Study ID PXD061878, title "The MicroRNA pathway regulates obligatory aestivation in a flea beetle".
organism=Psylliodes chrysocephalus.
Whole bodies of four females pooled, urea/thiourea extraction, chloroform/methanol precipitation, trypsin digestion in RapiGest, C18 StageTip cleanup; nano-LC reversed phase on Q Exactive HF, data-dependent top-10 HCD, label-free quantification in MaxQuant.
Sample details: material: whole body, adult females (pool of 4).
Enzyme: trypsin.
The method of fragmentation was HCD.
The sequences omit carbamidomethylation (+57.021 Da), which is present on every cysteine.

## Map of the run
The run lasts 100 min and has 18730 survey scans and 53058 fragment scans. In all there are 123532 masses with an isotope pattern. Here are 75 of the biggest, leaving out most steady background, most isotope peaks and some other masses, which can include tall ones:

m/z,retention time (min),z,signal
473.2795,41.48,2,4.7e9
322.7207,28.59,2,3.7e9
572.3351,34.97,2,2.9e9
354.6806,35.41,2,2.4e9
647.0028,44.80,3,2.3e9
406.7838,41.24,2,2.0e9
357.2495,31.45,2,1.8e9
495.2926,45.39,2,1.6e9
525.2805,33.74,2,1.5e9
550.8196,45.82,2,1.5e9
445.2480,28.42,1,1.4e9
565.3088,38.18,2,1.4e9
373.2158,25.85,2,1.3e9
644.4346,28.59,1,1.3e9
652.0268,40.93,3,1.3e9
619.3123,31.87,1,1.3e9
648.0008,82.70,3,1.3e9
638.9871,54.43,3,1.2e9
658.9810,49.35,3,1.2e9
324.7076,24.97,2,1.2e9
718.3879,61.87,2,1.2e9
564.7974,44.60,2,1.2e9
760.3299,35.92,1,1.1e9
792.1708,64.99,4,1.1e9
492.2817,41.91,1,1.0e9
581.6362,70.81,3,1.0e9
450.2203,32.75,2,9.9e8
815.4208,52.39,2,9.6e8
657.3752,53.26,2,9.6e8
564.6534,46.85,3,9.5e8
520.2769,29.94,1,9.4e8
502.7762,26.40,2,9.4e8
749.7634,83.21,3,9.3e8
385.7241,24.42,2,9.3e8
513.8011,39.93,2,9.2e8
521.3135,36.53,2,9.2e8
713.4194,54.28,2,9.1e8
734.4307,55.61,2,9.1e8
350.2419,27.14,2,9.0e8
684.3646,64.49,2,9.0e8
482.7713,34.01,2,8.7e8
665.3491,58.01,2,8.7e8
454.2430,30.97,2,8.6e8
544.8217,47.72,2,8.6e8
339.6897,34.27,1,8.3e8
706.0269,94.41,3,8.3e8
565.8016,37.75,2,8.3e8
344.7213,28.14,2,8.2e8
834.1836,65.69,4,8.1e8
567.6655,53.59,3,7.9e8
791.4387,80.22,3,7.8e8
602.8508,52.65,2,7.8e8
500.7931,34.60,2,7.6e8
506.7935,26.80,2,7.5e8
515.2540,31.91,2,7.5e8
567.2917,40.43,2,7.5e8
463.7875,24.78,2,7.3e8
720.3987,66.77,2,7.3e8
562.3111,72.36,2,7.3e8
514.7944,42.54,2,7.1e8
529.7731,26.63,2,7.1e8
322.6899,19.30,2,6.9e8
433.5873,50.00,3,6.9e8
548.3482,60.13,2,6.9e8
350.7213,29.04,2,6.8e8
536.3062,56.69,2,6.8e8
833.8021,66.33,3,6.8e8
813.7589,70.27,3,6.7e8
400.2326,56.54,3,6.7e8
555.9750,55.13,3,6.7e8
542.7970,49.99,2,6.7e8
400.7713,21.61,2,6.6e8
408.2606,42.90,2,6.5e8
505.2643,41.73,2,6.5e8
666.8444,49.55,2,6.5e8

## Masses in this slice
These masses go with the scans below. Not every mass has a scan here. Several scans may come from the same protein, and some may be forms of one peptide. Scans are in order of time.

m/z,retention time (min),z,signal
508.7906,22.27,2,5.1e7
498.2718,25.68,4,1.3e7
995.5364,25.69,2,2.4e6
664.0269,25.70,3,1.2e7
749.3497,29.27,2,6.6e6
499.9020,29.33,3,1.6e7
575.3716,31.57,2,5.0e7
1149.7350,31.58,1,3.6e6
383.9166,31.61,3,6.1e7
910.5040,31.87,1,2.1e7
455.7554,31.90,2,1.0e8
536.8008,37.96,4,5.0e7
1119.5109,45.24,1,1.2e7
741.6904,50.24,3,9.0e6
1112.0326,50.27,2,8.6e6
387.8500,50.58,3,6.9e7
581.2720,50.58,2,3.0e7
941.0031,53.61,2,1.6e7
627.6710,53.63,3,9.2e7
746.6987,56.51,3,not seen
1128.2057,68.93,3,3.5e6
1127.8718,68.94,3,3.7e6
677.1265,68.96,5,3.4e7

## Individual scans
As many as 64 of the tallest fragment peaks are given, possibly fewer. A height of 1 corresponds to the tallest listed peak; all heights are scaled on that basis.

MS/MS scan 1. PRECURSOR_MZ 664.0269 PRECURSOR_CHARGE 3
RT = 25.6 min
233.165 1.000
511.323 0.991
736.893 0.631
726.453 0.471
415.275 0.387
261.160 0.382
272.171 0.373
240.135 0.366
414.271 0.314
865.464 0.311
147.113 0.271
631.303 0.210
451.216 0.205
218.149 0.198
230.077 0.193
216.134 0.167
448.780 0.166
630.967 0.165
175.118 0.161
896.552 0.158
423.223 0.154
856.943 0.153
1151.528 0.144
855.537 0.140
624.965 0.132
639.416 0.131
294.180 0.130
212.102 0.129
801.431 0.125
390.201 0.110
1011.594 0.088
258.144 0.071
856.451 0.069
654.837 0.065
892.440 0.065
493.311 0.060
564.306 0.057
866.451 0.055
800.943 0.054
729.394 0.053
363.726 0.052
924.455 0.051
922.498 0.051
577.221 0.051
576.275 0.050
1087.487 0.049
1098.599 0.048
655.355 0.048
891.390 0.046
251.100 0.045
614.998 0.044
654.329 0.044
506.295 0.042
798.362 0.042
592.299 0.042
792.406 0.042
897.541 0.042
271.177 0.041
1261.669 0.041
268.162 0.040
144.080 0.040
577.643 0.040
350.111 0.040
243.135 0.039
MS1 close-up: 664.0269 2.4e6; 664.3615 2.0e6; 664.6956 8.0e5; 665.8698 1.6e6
Fragment matches:
y1 147.113
y2 218.149
y4 414.271
y5 511.323
y6 639.416
y7 726.453
y7++ 363.726
y9 896.552
y9++ 448.780
y10 1011.594
y10++ 506.295
y11 1098.599
y12 1261.669
y14++ 736.893
y15++ 800.943
y16++ 865.464
b2 261.160
b3 390.201
b6 729.394
b7 892.440
b10 1151.528
b10++ 576.275
b17++ 922.498
y16-H2O++ 856.451
y16-NH3++ 856.943
a2 233.165
PN internal 212.102
SK internal 216.134
EK-H2O internal 240.135
IE internal 243.135
EK internal 258.144
PPV internal 294.180
PNYSD internal 577.221
Top candidate: FIEKPNYSDGISKPPVAK (prob. 0.99)

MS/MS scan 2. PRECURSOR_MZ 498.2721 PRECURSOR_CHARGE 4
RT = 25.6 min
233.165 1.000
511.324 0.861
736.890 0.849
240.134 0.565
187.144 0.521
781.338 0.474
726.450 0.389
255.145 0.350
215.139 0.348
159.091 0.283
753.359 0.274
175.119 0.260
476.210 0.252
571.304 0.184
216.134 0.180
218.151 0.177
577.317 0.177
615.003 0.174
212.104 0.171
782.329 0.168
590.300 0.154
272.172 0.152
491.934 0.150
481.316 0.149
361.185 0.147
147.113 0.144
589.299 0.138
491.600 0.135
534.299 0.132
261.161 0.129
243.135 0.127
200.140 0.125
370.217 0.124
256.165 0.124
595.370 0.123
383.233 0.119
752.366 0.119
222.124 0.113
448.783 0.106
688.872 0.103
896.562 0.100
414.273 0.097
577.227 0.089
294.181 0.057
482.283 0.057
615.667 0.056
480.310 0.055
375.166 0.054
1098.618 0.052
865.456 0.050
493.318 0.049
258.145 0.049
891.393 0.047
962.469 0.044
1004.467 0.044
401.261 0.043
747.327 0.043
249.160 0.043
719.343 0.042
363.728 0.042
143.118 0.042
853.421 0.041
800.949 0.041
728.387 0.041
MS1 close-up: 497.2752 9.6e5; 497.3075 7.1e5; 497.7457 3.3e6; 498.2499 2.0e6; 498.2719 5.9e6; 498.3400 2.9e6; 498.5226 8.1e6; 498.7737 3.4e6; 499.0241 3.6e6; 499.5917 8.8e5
Same neutral mass as scan 1, in a different charge state and at about the same time. Recurring here: that scan's y7, y7++, y9, y9++, y11, y14++, y15++ and y16++.
Fragment matches:
y1 147.113
y2 218.151
y4 414.273
y5 511.324
y5++ 256.165
y7 726.450
y7++ 363.728
y9 896.562
y9++ 448.783
y11 1098.618
y14++ 736.890
y14+++ 491.600
y15++ 800.949
y15+++ 534.299
y16++ 865.456
y16+++ 577.317
y17+++ 615.003
b2 261.161
y2-H2O 200.140
y14-NH3++ 728.387
b8-NH3 962.469
a2 233.165
PN internal 212.104
IE-CO internal 215.139
SK internal 216.134
EK-H2O internal 240.134
IE internal 243.135
EK internal 258.145
PPV internal 294.181
PNY internal 375.166
PNYSD internal 577.227
y14+++ iso1 491.934
Top candidate: FIEKPNYSDGISKPPVAK (prob. 0.99)

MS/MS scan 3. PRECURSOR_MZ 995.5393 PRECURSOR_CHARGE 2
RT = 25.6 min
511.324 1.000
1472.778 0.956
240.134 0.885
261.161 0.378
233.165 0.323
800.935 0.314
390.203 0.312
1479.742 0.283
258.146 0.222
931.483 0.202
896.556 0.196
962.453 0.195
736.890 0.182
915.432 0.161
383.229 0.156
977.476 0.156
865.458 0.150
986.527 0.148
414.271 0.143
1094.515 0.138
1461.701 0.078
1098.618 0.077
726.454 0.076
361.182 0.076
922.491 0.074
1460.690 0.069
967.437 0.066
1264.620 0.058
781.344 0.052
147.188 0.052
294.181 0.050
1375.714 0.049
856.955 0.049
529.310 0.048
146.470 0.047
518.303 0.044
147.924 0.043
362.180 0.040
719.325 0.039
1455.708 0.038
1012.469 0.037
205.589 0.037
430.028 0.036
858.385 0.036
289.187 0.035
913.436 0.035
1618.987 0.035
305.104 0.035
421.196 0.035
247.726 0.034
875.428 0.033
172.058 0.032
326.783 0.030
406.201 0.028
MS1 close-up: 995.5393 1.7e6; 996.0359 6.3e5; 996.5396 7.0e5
Same neutral mass as scan 2, at another charge and at about the same time. The peaks in common include scan 2's y4, y5, y7, y9, y11, y14++, y15++ and y16++.
Fragment matches:
y4 414.271
y5 511.324
y7 726.454
y9 896.556
y11 1098.618
y13 1375.714
y14 1472.778
y14++ 736.890
y15++ 800.935
y16++ 865.458
b2 261.161
b3 390.203
b4 518.303
b9 1094.515
b11 1264.620
b13 1479.742
b17++ 922.491
y16-NH3++ 856.955
b7-NH3 875.428
b8-NH3 962.453
a2 233.165
precursor-H2O++ 986.527
EK-H2O internal 240.134
EK internal 258.146
PPV internal 294.181
Top candidate: FIEKPNYSDGISKPPVAK (prob. 0.99)

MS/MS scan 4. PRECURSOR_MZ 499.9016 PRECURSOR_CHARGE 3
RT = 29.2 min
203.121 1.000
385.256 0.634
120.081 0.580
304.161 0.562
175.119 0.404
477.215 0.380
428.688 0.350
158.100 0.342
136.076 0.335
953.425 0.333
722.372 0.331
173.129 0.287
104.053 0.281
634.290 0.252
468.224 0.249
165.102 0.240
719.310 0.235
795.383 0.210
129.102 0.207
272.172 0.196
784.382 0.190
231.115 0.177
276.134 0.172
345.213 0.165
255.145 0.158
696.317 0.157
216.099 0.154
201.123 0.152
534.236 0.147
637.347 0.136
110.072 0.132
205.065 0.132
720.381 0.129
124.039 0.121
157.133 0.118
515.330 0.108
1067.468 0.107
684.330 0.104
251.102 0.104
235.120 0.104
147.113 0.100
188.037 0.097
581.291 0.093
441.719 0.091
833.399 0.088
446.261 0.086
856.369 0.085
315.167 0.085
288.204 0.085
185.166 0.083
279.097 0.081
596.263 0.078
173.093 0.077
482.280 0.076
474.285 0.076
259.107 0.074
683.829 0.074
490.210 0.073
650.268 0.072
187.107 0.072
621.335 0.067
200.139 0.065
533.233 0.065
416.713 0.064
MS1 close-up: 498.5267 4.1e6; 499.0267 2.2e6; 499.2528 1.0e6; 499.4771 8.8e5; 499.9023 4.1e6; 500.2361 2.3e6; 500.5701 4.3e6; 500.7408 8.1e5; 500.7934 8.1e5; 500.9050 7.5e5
Fragment matches:
y1 175.119
y2 304.161
y4 533.233
y5 719.310
y6 856.369
y6++ 428.688
y7 953.425
y7++ 477.215
y8 1067.468
y8++ 534.236
y10++ 634.290
y11++ 683.829
b2 231.115
a2 203.121
SIN internal 315.167
PHWND internal 650.268
imm. M 104.053
imm. H 110.072
y11++ iso1 684.330
Top candidate: MVSINPHWNDER (prob. 0.99)

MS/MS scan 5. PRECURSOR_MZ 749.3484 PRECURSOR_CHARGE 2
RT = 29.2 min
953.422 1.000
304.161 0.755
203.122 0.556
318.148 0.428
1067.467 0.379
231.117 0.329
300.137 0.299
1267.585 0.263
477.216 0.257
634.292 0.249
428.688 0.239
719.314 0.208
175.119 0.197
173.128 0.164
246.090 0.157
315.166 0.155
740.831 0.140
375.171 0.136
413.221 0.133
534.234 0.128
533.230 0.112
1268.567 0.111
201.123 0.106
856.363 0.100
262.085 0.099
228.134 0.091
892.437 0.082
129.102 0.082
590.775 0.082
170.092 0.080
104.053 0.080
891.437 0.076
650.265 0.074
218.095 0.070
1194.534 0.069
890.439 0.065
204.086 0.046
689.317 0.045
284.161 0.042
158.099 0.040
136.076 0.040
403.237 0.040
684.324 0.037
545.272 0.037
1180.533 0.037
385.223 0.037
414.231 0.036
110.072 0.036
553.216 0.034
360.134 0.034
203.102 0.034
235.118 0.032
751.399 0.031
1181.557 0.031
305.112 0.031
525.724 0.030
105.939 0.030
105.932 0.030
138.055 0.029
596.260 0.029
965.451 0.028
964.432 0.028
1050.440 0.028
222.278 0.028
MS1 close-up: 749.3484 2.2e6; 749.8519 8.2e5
Same neutral mass as scan 4, at another charge and at about the same time. Recurring here: that scan's y5, y6, y6++, y7, y7++, y8, y8++ and y10++.
Fragment matches:
y1 175.119
y2 304.161
y4 533.230
y5 719.314
y6 856.363
y6++ 428.688
y7 953.422
y7++ 477.216
y8 1067.467
y8++ 534.234
y9 1180.533
y9++ 590.775
y10 1267.585
y10++ 634.292
b2 231.117
b3 318.148
b5 545.272
b8 965.451
b10 1194.534
y8-NH3 1050.440
y8-NH3++ 525.724
b3-H2O 300.137
b4-H2O 413.221
a2 203.122
precursor-NH3++ 740.831
SI-CO internal 173.128
SI internal 201.123
IN internal 228.134
PH internal 235.118
SIN internal 315.166
VSIN internal 414.231
HWND internal 553.216
PHWND internal 650.265
imm. M 104.053
imm. H 110.072
Top candidate: MVSINPHWNDER (prob. 0.99)

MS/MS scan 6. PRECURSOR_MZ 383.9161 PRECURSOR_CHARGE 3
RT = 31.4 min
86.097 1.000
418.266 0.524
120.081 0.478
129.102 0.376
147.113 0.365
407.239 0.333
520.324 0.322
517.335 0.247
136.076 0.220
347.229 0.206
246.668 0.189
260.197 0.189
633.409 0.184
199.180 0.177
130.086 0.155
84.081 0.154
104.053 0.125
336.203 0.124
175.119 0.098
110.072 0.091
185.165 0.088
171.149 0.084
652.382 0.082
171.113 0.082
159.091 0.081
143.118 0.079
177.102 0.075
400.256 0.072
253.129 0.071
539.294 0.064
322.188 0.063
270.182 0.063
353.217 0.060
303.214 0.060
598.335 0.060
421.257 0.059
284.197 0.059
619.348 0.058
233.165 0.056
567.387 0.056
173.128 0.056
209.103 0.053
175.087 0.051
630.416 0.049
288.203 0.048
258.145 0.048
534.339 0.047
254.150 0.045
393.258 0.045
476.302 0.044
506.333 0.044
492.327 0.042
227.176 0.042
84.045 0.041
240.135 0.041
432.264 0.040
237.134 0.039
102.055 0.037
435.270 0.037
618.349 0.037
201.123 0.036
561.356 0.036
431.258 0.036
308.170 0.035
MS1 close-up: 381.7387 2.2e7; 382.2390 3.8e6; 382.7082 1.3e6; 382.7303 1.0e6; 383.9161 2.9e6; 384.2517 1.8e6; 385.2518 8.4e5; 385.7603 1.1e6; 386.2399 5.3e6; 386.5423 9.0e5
Fragment matches:
y1 147.113
y2 260.197
y3 347.229
y4 418.266
y5 517.335
y6 630.416
y9++ 476.302
b3 336.203
b4 407.239
b5 520.324
b6 633.409
y1-H2O 129.102
y1-NH3 130.086
y4-H2O 400.256
y4-NH3++ 201.123
b8-H2O++ 393.258
a2 171.149
a5 492.327
VA-CO internal 143.118
VA internal 171.113
IL-CO internal 199.180
HA internal 209.103
IL internal 227.176
VH internal 237.134
VAS-H2O internal 240.135
VAS internal 258.145
LVA internal 284.197
VHA internal 308.170
HAI internal 322.188
VHAI internal 421.257
HAIL internal 435.270
imm. K-NH3 84.081
imm. L/I 86.097
imm. H 110.072
Top candidate: VVHAILVASLK (prob. 0.99)

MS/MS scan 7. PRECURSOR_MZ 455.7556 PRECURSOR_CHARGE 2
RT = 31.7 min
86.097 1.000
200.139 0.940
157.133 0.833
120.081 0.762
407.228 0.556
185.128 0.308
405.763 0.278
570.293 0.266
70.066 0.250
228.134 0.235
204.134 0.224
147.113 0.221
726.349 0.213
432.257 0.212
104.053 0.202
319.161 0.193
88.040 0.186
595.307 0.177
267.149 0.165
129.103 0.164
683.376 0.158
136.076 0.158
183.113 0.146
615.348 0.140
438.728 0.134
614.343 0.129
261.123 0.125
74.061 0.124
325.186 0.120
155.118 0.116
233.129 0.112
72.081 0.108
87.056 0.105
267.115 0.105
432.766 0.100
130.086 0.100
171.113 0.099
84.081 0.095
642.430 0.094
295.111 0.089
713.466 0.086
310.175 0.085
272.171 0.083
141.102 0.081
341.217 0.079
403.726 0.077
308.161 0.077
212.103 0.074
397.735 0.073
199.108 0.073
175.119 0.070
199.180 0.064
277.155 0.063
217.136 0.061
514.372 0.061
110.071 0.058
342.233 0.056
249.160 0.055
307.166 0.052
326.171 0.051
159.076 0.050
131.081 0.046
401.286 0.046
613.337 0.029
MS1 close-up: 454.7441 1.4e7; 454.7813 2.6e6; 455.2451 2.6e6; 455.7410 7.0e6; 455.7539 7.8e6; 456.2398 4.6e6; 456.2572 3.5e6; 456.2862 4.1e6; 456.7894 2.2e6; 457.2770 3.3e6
Fragment matches:
y1 147.113
y2 310.175
y3 407.228
y4 570.293
y5 683.376
b2 228.134
b3 341.217
y1-H2O 129.103
y1-NH3 130.086
a1 87.056
a2 200.139
imm. P 70.066
imm. K-NH3 84.081
imm. L/I 86.097
imm. Y 136.076
Top candidate: NLLYPYK (prob. 0.98)

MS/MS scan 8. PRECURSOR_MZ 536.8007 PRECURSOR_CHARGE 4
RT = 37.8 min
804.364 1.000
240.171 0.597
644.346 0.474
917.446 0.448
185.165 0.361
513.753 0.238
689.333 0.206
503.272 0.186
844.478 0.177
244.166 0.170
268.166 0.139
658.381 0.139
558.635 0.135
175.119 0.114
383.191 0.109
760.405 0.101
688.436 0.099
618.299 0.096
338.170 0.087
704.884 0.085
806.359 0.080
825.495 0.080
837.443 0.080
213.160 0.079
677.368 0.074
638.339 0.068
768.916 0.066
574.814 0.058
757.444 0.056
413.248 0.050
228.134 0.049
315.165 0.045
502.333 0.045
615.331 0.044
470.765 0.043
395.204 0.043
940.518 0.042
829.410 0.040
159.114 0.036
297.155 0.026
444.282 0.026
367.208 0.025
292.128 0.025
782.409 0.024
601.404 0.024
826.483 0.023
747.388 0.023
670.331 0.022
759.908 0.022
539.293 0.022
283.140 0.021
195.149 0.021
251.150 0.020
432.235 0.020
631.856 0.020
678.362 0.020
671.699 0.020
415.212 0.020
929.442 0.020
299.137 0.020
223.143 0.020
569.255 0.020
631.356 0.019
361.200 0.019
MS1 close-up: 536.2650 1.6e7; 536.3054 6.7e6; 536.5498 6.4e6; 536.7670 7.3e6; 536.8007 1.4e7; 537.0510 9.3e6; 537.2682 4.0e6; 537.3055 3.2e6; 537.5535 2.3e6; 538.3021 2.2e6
Fragment matches:
y1 175.119
y4 502.333
y5 601.404
y6 688.436
y7 825.495
y7++ 413.248
y8 940.518
y8++ 470.765
y9++ 539.293
y10++ 574.814
y11++ 631.356
y12++ 704.884
y13++ 768.916
y14++ 837.443
y14+++ 558.635
y16+++ 615.331
y17+++ 644.346
y18+++ 677.368
b2 213.160
y13-H2O++ 759.908
y13-NH3++ 760.405
b2-H2O 195.149
a2 185.165
SGIH internal 395.204
y11++ iso1 631.856
Top candidate: LVSGIHQFIAHDHSVTLLR at M+1 (prob. 0.99)

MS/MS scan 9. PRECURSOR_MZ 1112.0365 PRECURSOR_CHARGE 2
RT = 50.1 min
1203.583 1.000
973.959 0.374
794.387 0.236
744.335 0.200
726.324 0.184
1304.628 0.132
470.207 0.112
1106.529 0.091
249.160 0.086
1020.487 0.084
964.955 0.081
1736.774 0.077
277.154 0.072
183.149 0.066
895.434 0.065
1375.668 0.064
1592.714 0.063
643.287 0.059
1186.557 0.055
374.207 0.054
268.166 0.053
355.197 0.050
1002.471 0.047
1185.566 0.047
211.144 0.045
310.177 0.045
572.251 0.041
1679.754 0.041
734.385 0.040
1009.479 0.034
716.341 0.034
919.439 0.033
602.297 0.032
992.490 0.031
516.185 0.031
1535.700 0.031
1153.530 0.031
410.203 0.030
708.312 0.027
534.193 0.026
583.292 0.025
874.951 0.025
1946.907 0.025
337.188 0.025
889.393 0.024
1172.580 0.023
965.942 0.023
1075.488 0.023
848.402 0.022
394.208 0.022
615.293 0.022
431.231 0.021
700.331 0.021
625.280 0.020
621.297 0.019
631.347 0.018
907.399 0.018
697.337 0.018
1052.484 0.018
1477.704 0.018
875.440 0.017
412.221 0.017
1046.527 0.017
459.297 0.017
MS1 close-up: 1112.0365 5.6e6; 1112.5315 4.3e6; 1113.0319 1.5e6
Fragment matches:
y2 310.177
y3 470.207
y4 583.292
y5 697.337
y6 794.387
y7 895.434
y8 1009.479
y9 1106.529
y10 1203.583
y10++ 602.297
y11 1304.628
y12 1375.668
y13 1535.700
y14 1592.714
y15 1679.754
y16 1736.774
y18 1946.907
y18++ 973.959
b2 277.154
b3 374.207
b6 631.347
b8 848.402
b9 919.439
b10 1020.487
y10-H2O 1185.566
y10-NH3 1186.557
y18-H2O++ 964.955
b10-H2O 1002.471
a2 249.160
a10 992.490
LP-CO internal 183.149
LP internal 211.144
PLG internal 268.166
PLGS internal 355.197
TPPN internal 410.203
PLGSG internal 412.221
PLGSGC internal 572.251
PPNTPN internal 621.297
Top candidate: YLPLGSGCATPPNTPNICYK (prob. 0.99)

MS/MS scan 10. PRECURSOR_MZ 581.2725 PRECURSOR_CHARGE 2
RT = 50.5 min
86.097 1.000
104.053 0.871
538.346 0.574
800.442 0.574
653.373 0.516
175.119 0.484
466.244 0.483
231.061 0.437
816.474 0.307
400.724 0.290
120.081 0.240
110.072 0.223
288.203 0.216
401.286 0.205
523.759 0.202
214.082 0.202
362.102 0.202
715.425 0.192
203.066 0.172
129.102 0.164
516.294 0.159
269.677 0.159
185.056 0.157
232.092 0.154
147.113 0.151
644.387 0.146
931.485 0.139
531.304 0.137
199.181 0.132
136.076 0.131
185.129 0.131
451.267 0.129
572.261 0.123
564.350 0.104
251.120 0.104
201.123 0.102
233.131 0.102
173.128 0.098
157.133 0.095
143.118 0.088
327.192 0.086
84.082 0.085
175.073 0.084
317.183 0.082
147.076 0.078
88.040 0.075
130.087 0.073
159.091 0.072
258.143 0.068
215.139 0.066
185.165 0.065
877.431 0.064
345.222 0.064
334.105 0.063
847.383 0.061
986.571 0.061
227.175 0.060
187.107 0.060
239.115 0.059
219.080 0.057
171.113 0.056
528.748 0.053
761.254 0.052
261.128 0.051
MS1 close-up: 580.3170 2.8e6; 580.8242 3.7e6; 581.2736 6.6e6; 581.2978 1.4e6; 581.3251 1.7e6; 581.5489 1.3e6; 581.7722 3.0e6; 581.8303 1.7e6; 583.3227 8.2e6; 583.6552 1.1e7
Fragment matches:
y1 175.119
y2 288.203
y3 401.286
y4 538.346
y4++ 269.677
y5 653.373
y5++ 327.192
y6 800.442
y6++ 400.724
y7 931.485
y7++ 466.244
y8++ 523.759
b2 231.061
b3 362.102
b6 761.254
a1 88.040
a2 203.066
a3 334.105
precursor-H2O++ 572.261
LI-CO internal 199.181
LI internal 227.175
imm. L/I 86.097
imm. M 104.053
imm. H 110.072
imm. F 120.081
Top candidate: DDMFDHLIR (prob. 0.99)

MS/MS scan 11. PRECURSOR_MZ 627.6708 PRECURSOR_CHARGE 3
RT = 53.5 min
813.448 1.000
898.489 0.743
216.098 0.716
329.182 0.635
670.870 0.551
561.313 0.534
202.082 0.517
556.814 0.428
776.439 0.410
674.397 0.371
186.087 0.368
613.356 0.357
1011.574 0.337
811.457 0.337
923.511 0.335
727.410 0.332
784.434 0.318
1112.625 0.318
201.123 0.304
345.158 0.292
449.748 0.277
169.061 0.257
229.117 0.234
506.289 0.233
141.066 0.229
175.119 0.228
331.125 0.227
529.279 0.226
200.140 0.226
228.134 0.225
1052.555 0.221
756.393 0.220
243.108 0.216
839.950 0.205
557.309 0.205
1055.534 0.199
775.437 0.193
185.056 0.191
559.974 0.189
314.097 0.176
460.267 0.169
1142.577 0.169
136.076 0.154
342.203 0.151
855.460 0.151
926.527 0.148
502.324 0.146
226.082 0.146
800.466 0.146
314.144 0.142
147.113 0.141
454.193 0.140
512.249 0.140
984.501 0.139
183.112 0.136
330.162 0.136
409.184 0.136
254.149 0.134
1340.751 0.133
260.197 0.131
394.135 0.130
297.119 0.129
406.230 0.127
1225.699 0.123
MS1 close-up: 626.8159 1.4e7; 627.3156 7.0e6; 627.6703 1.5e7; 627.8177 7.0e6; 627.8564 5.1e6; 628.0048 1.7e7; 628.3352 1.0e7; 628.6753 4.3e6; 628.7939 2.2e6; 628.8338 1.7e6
Fragment matches:
y1 175.119
y3 460.267
y4 561.313
y5 674.397
y6 811.457
y6++ 406.230
y7 898.489
y7++ 449.748
y8 1011.574
y8++ 506.289
y9 1112.625
y9++ 556.814
y10 1225.699
y10++ 613.356
y11++ 670.870
y12++ 727.410
y13++ 784.434
b2 186.087
b3 314.144
y14-NH3++ 839.950
b2-NH3 169.061
b3-NH3 297.119
NL-CO internal 200.140
NL internal 228.134
LD internal 229.117
NQ internal 243.108
LDL internal 342.203
Top candidate: ANQNLDLTISHITWVR (prob. 0.99)
Probably mixed in: LSAEVAFYLDK, charge 2, m/z 628.33; its peaks: y1 147.113, b2 201.123, y6 756.393, y7 855.460, y8 984.501, y9 1055.534, y10 1142.577

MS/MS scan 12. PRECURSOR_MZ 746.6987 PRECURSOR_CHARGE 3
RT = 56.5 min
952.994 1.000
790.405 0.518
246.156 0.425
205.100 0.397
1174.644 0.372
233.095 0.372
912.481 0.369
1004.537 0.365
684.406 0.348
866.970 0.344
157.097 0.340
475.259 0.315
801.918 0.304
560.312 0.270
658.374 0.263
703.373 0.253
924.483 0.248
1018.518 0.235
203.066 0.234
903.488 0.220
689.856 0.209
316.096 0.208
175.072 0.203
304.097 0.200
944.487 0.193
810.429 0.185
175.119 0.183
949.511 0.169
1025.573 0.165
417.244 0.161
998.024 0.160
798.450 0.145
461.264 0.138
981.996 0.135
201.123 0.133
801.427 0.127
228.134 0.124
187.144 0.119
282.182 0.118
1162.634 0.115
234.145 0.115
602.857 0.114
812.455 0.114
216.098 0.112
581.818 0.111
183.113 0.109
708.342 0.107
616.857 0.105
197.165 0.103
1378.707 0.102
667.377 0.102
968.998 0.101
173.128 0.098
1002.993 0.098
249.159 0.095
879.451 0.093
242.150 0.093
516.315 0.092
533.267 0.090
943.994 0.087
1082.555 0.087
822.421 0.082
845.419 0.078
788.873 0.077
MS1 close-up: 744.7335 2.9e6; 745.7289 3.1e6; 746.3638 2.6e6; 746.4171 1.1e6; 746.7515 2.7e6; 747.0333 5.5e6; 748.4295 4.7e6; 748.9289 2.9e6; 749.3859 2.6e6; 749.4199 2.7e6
Fragment matches:
y1 175.119
y3 417.244
y4 516.315
y6 684.406
y7 798.450
y8 912.481
y9 1025.573
y10 1162.634
y10++ 581.818
y12 1378.707
y12++ 689.856
y14++ 810.429
y15++ 866.970
y16++ 924.483
y17++ 952.994
y18++ 1018.518
b2 203.066
y6-NH3 667.377
y14-H2O++ 801.427
y14-NH3++ 801.918
y17-H2O++ 943.994
y17-NH3++ 944.487
b3-H2O 316.096
a2 175.072
LN internal 228.134
LQ internal 242.150
MGD internal 304.097
Top candidate: DSMGDLQLTDHLNNPAVLER (prob. 0.99)

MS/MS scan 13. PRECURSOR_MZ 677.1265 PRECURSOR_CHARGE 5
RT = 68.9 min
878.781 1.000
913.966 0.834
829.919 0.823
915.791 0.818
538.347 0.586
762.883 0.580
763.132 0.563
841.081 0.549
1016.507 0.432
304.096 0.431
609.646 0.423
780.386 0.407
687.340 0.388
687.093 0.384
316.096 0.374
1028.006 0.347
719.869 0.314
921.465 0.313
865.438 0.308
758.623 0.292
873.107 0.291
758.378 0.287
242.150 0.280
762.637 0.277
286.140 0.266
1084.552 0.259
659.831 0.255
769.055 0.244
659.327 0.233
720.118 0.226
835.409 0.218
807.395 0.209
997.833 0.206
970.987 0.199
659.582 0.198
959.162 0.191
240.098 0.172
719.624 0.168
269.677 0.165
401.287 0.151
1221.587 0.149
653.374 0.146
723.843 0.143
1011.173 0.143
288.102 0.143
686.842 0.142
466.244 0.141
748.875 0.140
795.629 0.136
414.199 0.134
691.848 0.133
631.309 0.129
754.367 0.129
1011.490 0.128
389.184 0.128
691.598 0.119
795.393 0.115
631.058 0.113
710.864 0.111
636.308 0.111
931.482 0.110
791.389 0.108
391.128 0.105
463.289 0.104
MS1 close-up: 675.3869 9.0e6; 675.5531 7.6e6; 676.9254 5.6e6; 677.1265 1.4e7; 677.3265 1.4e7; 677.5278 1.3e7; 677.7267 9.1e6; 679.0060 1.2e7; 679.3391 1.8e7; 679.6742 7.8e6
Fragment matches:
y3 401.287
y4 538.347
y4++ 269.677
y5 653.374
y7 931.482
y7++ 466.244
y10++ 659.327
y11++ 723.843
y12++ 780.386
y13++ 829.919
y14++ 865.438
y15++ 913.966
y15+++ 609.646
y16++ 970.987
y17++ 1028.006
y18++ 1084.552
y19+++ 769.055
y20+++ 807.395
y21+++ 841.081
y22+++ 878.781
y23+++ 921.465
y24+++ 959.162
y26+++ 1016.507
b4 391.128
b3-H2O 316.096
LQ internal 242.150
GDL internal 286.140
MGD internal 304.096
GDLQ internal 414.199
y10++ iso1 659.831
Top candidate: DSMGDLQLTDHLNNPAVLERDDMFDHLIR at M+1 (prob. 0.98)

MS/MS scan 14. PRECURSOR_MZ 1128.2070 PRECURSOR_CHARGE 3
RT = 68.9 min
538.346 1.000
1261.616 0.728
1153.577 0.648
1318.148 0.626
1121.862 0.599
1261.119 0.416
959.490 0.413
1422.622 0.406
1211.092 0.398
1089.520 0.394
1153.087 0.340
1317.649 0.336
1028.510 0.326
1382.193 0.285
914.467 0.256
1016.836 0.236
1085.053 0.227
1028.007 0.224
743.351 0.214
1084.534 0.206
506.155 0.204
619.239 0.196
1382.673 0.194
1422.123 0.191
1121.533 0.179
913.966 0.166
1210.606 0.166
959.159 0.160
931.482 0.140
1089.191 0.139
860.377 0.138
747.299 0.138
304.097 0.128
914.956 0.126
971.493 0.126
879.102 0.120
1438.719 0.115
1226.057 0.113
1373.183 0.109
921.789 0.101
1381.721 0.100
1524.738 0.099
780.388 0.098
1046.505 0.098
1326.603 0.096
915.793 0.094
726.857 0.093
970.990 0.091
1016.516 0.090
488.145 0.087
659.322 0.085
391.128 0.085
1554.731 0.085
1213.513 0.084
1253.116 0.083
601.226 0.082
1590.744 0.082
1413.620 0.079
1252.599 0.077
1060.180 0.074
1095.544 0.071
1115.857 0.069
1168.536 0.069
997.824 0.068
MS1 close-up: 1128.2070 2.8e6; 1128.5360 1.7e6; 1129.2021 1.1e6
Fragment matches:
y4 538.346
y7 931.482
y8 1046.505
y10 1317.649
y10++ 659.322
y12++ 780.388
y15++ 913.966
y16++ 970.990
y17++ 1028.510
y18++ 1085.053
y19++ 1153.577
y20++ 1211.092
y21++ 1261.616
y22++ 1318.148
y23++ 1382.193
y24++ 1438.719
y26++ 1524.738
y26+++ 1016.836
y28+++ 1089.520
b4 391.128
b5 506.155
b6 619.239
b7 747.299
b8 860.377
b11 1213.513
b12 1326.603
b21++ 1168.536
b22++ 1226.057
b25++ 1422.622
y7-NH3 914.467
y21-H2O++ 1252.599
y21-NH3++ 1253.116
y23-H2O++ 1373.183
b5-H2O 488.145
b6-H2O 601.226
b25-H2O++ 1413.620
precursor-H2O+++ 1121.862
MGD internal 304.097
y16++ iso1 971.493
Top candidate: DSMGDLQLTDHLN(+0.98)NPAVLERDDMFDHLIR at M+1 (prob. 0.65); or DSMGDLQLTDHLNN(+0.98)PAVLERDDMFDHLIR at M+1 (prob. 0.20)

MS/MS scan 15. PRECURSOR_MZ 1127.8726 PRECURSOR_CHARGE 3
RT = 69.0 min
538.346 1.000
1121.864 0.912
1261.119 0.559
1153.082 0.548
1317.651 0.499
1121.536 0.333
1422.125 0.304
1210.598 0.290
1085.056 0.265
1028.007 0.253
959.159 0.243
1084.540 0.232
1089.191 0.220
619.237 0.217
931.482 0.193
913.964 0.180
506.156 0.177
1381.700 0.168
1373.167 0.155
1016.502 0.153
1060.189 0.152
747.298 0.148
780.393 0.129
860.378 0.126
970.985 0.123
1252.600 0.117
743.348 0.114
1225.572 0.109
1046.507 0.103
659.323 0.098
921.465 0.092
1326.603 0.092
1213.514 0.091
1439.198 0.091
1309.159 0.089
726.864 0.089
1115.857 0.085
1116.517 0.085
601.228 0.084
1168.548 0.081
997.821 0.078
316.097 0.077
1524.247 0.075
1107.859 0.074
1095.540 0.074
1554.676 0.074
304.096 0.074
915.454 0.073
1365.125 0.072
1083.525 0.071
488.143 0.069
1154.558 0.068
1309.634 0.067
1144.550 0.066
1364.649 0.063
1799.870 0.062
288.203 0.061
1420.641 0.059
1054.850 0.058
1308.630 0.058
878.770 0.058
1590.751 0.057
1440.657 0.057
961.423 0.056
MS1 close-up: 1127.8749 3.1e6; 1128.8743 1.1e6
Fragment matches:
y2 288.203
y4 538.346
y7 931.482
y8 1046.507
y10 1317.651
y10++ 659.323
y12++ 780.393
y15++ 913.964
y16++ 970.985
y17++ 1028.007
y18++ 1084.540
y19++ 1153.082
y20++ 1210.598
y21++ 1261.119
y23++ 1381.700
y26++ 1524.247
y26+++ 1016.502
y27+++ 1060.189
y28+++ 1089.191
b5 506.156
b6 619.237
b7 747.298
b8 860.378
b9 961.423
b11 1213.514
b12 1326.603
b13 1440.657
b14 1554.676
b22++ 1225.572
b25++ 1422.125
y19-NH3++ 1144.550
y21-NH3++ 1252.600
y22-NH3++ 1309.159
y23-NH3++ 1373.167
b3-H2O 316.097
b5-H2O 488.143
b6-H2O 601.228
precursor-H2O+++ 1121.536
precursor-NH3+++ 1121.864
MGD internal 304.096
Top candidate: DSMGDLQLTDHLNNPAVLERDDMFDHLIR at M+1 (prob. 0.99)

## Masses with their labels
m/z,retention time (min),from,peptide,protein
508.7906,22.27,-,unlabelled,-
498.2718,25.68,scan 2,FIEKPNYSDGISKPPVAK,Peroxidase (A0A9P0GCZ4)
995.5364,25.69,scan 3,FIEKPNYSDGISKPPVAK,Peroxidase (A0A9P0GCZ4)
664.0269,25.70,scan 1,FIEKPNYSDGISKPPVAK,Peroxidase (A0A9P0GCZ4)
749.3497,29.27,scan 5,MVSINPHWNDER,Peroxidase (A0A9P0GCZ4)
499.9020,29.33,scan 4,MVSINPHWNDER,Peroxidase (A0A9P0GCZ4)
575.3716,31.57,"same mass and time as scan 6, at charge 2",VVHAILVASLK,Peroxidase (A0A9P0GCZ4)
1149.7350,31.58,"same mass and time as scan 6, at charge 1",VVHAILVASLK,Peroxidase (A0A9P0GCZ4)
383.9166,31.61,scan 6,VVHAILVASLK,Peroxidase (A0A9P0GCZ4)
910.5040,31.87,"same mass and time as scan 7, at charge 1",NLLYPYK,Peroxidase (A0A9P0GCZ4)
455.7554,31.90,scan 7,NLLYPYK,Peroxidase (A0A9P0GCZ4)
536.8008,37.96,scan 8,LVSGIHQFIAHDHSVTLLR at M+1,Peroxidase (A0A9P0GCZ4)
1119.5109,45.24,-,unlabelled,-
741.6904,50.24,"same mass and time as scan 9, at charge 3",YLPLGSGCATPPNTPNICYK,Peroxidase (A0A9P0GCZ4)
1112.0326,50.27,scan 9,YLPLGSGCATPPNTPNICYK,Peroxidase (A0A9P0GCZ4)
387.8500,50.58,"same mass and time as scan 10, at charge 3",DDMFDHLIR,Peroxidase (A0A9P0GCZ4)
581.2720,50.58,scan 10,DDMFDHLIR,Peroxidase (A0A9P0GCZ4)
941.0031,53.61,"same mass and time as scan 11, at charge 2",ANQNLDLTISHITWVR,Peroxidase (A0A9P0GCZ4)
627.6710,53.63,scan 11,ANQNLDLTISHITWVR,Peroxidase (A0A9P0GCZ4)
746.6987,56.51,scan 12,DSMGDLQLTDHLNNPAVLER,Peroxidase (A0A9P0GCZ4)
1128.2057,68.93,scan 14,DSMGDLQLTDHLN(+0.98)NPAVLERDDMFDHLIR at M+1 (uncertain),Peroxidase (A0A9P0GCZ4)
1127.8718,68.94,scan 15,DSMGDLQLTDHLNNPAVLERDDMFDHLIR at M+1,Peroxidase (A0A9P0GCZ4)
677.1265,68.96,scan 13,DSMGDLQLTDHLNNPAVLERDDMFDHLIR at M+1,Peroxidase (A0A9P0GCZ4)

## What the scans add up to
- Scans 1, 2, 3, 4, 5, 6, 7, 8, 9, 10, 11, 12, 13, 14 and 15: 10 peptides of Peroxidase (PSYICH_LOCUS11006, A0A9P0GCZ4). These scans cover residues 65-82, 111-129, 232-251, 257-272, 281-292, 327-333, 360-370 and 377-405 of its 622 residues.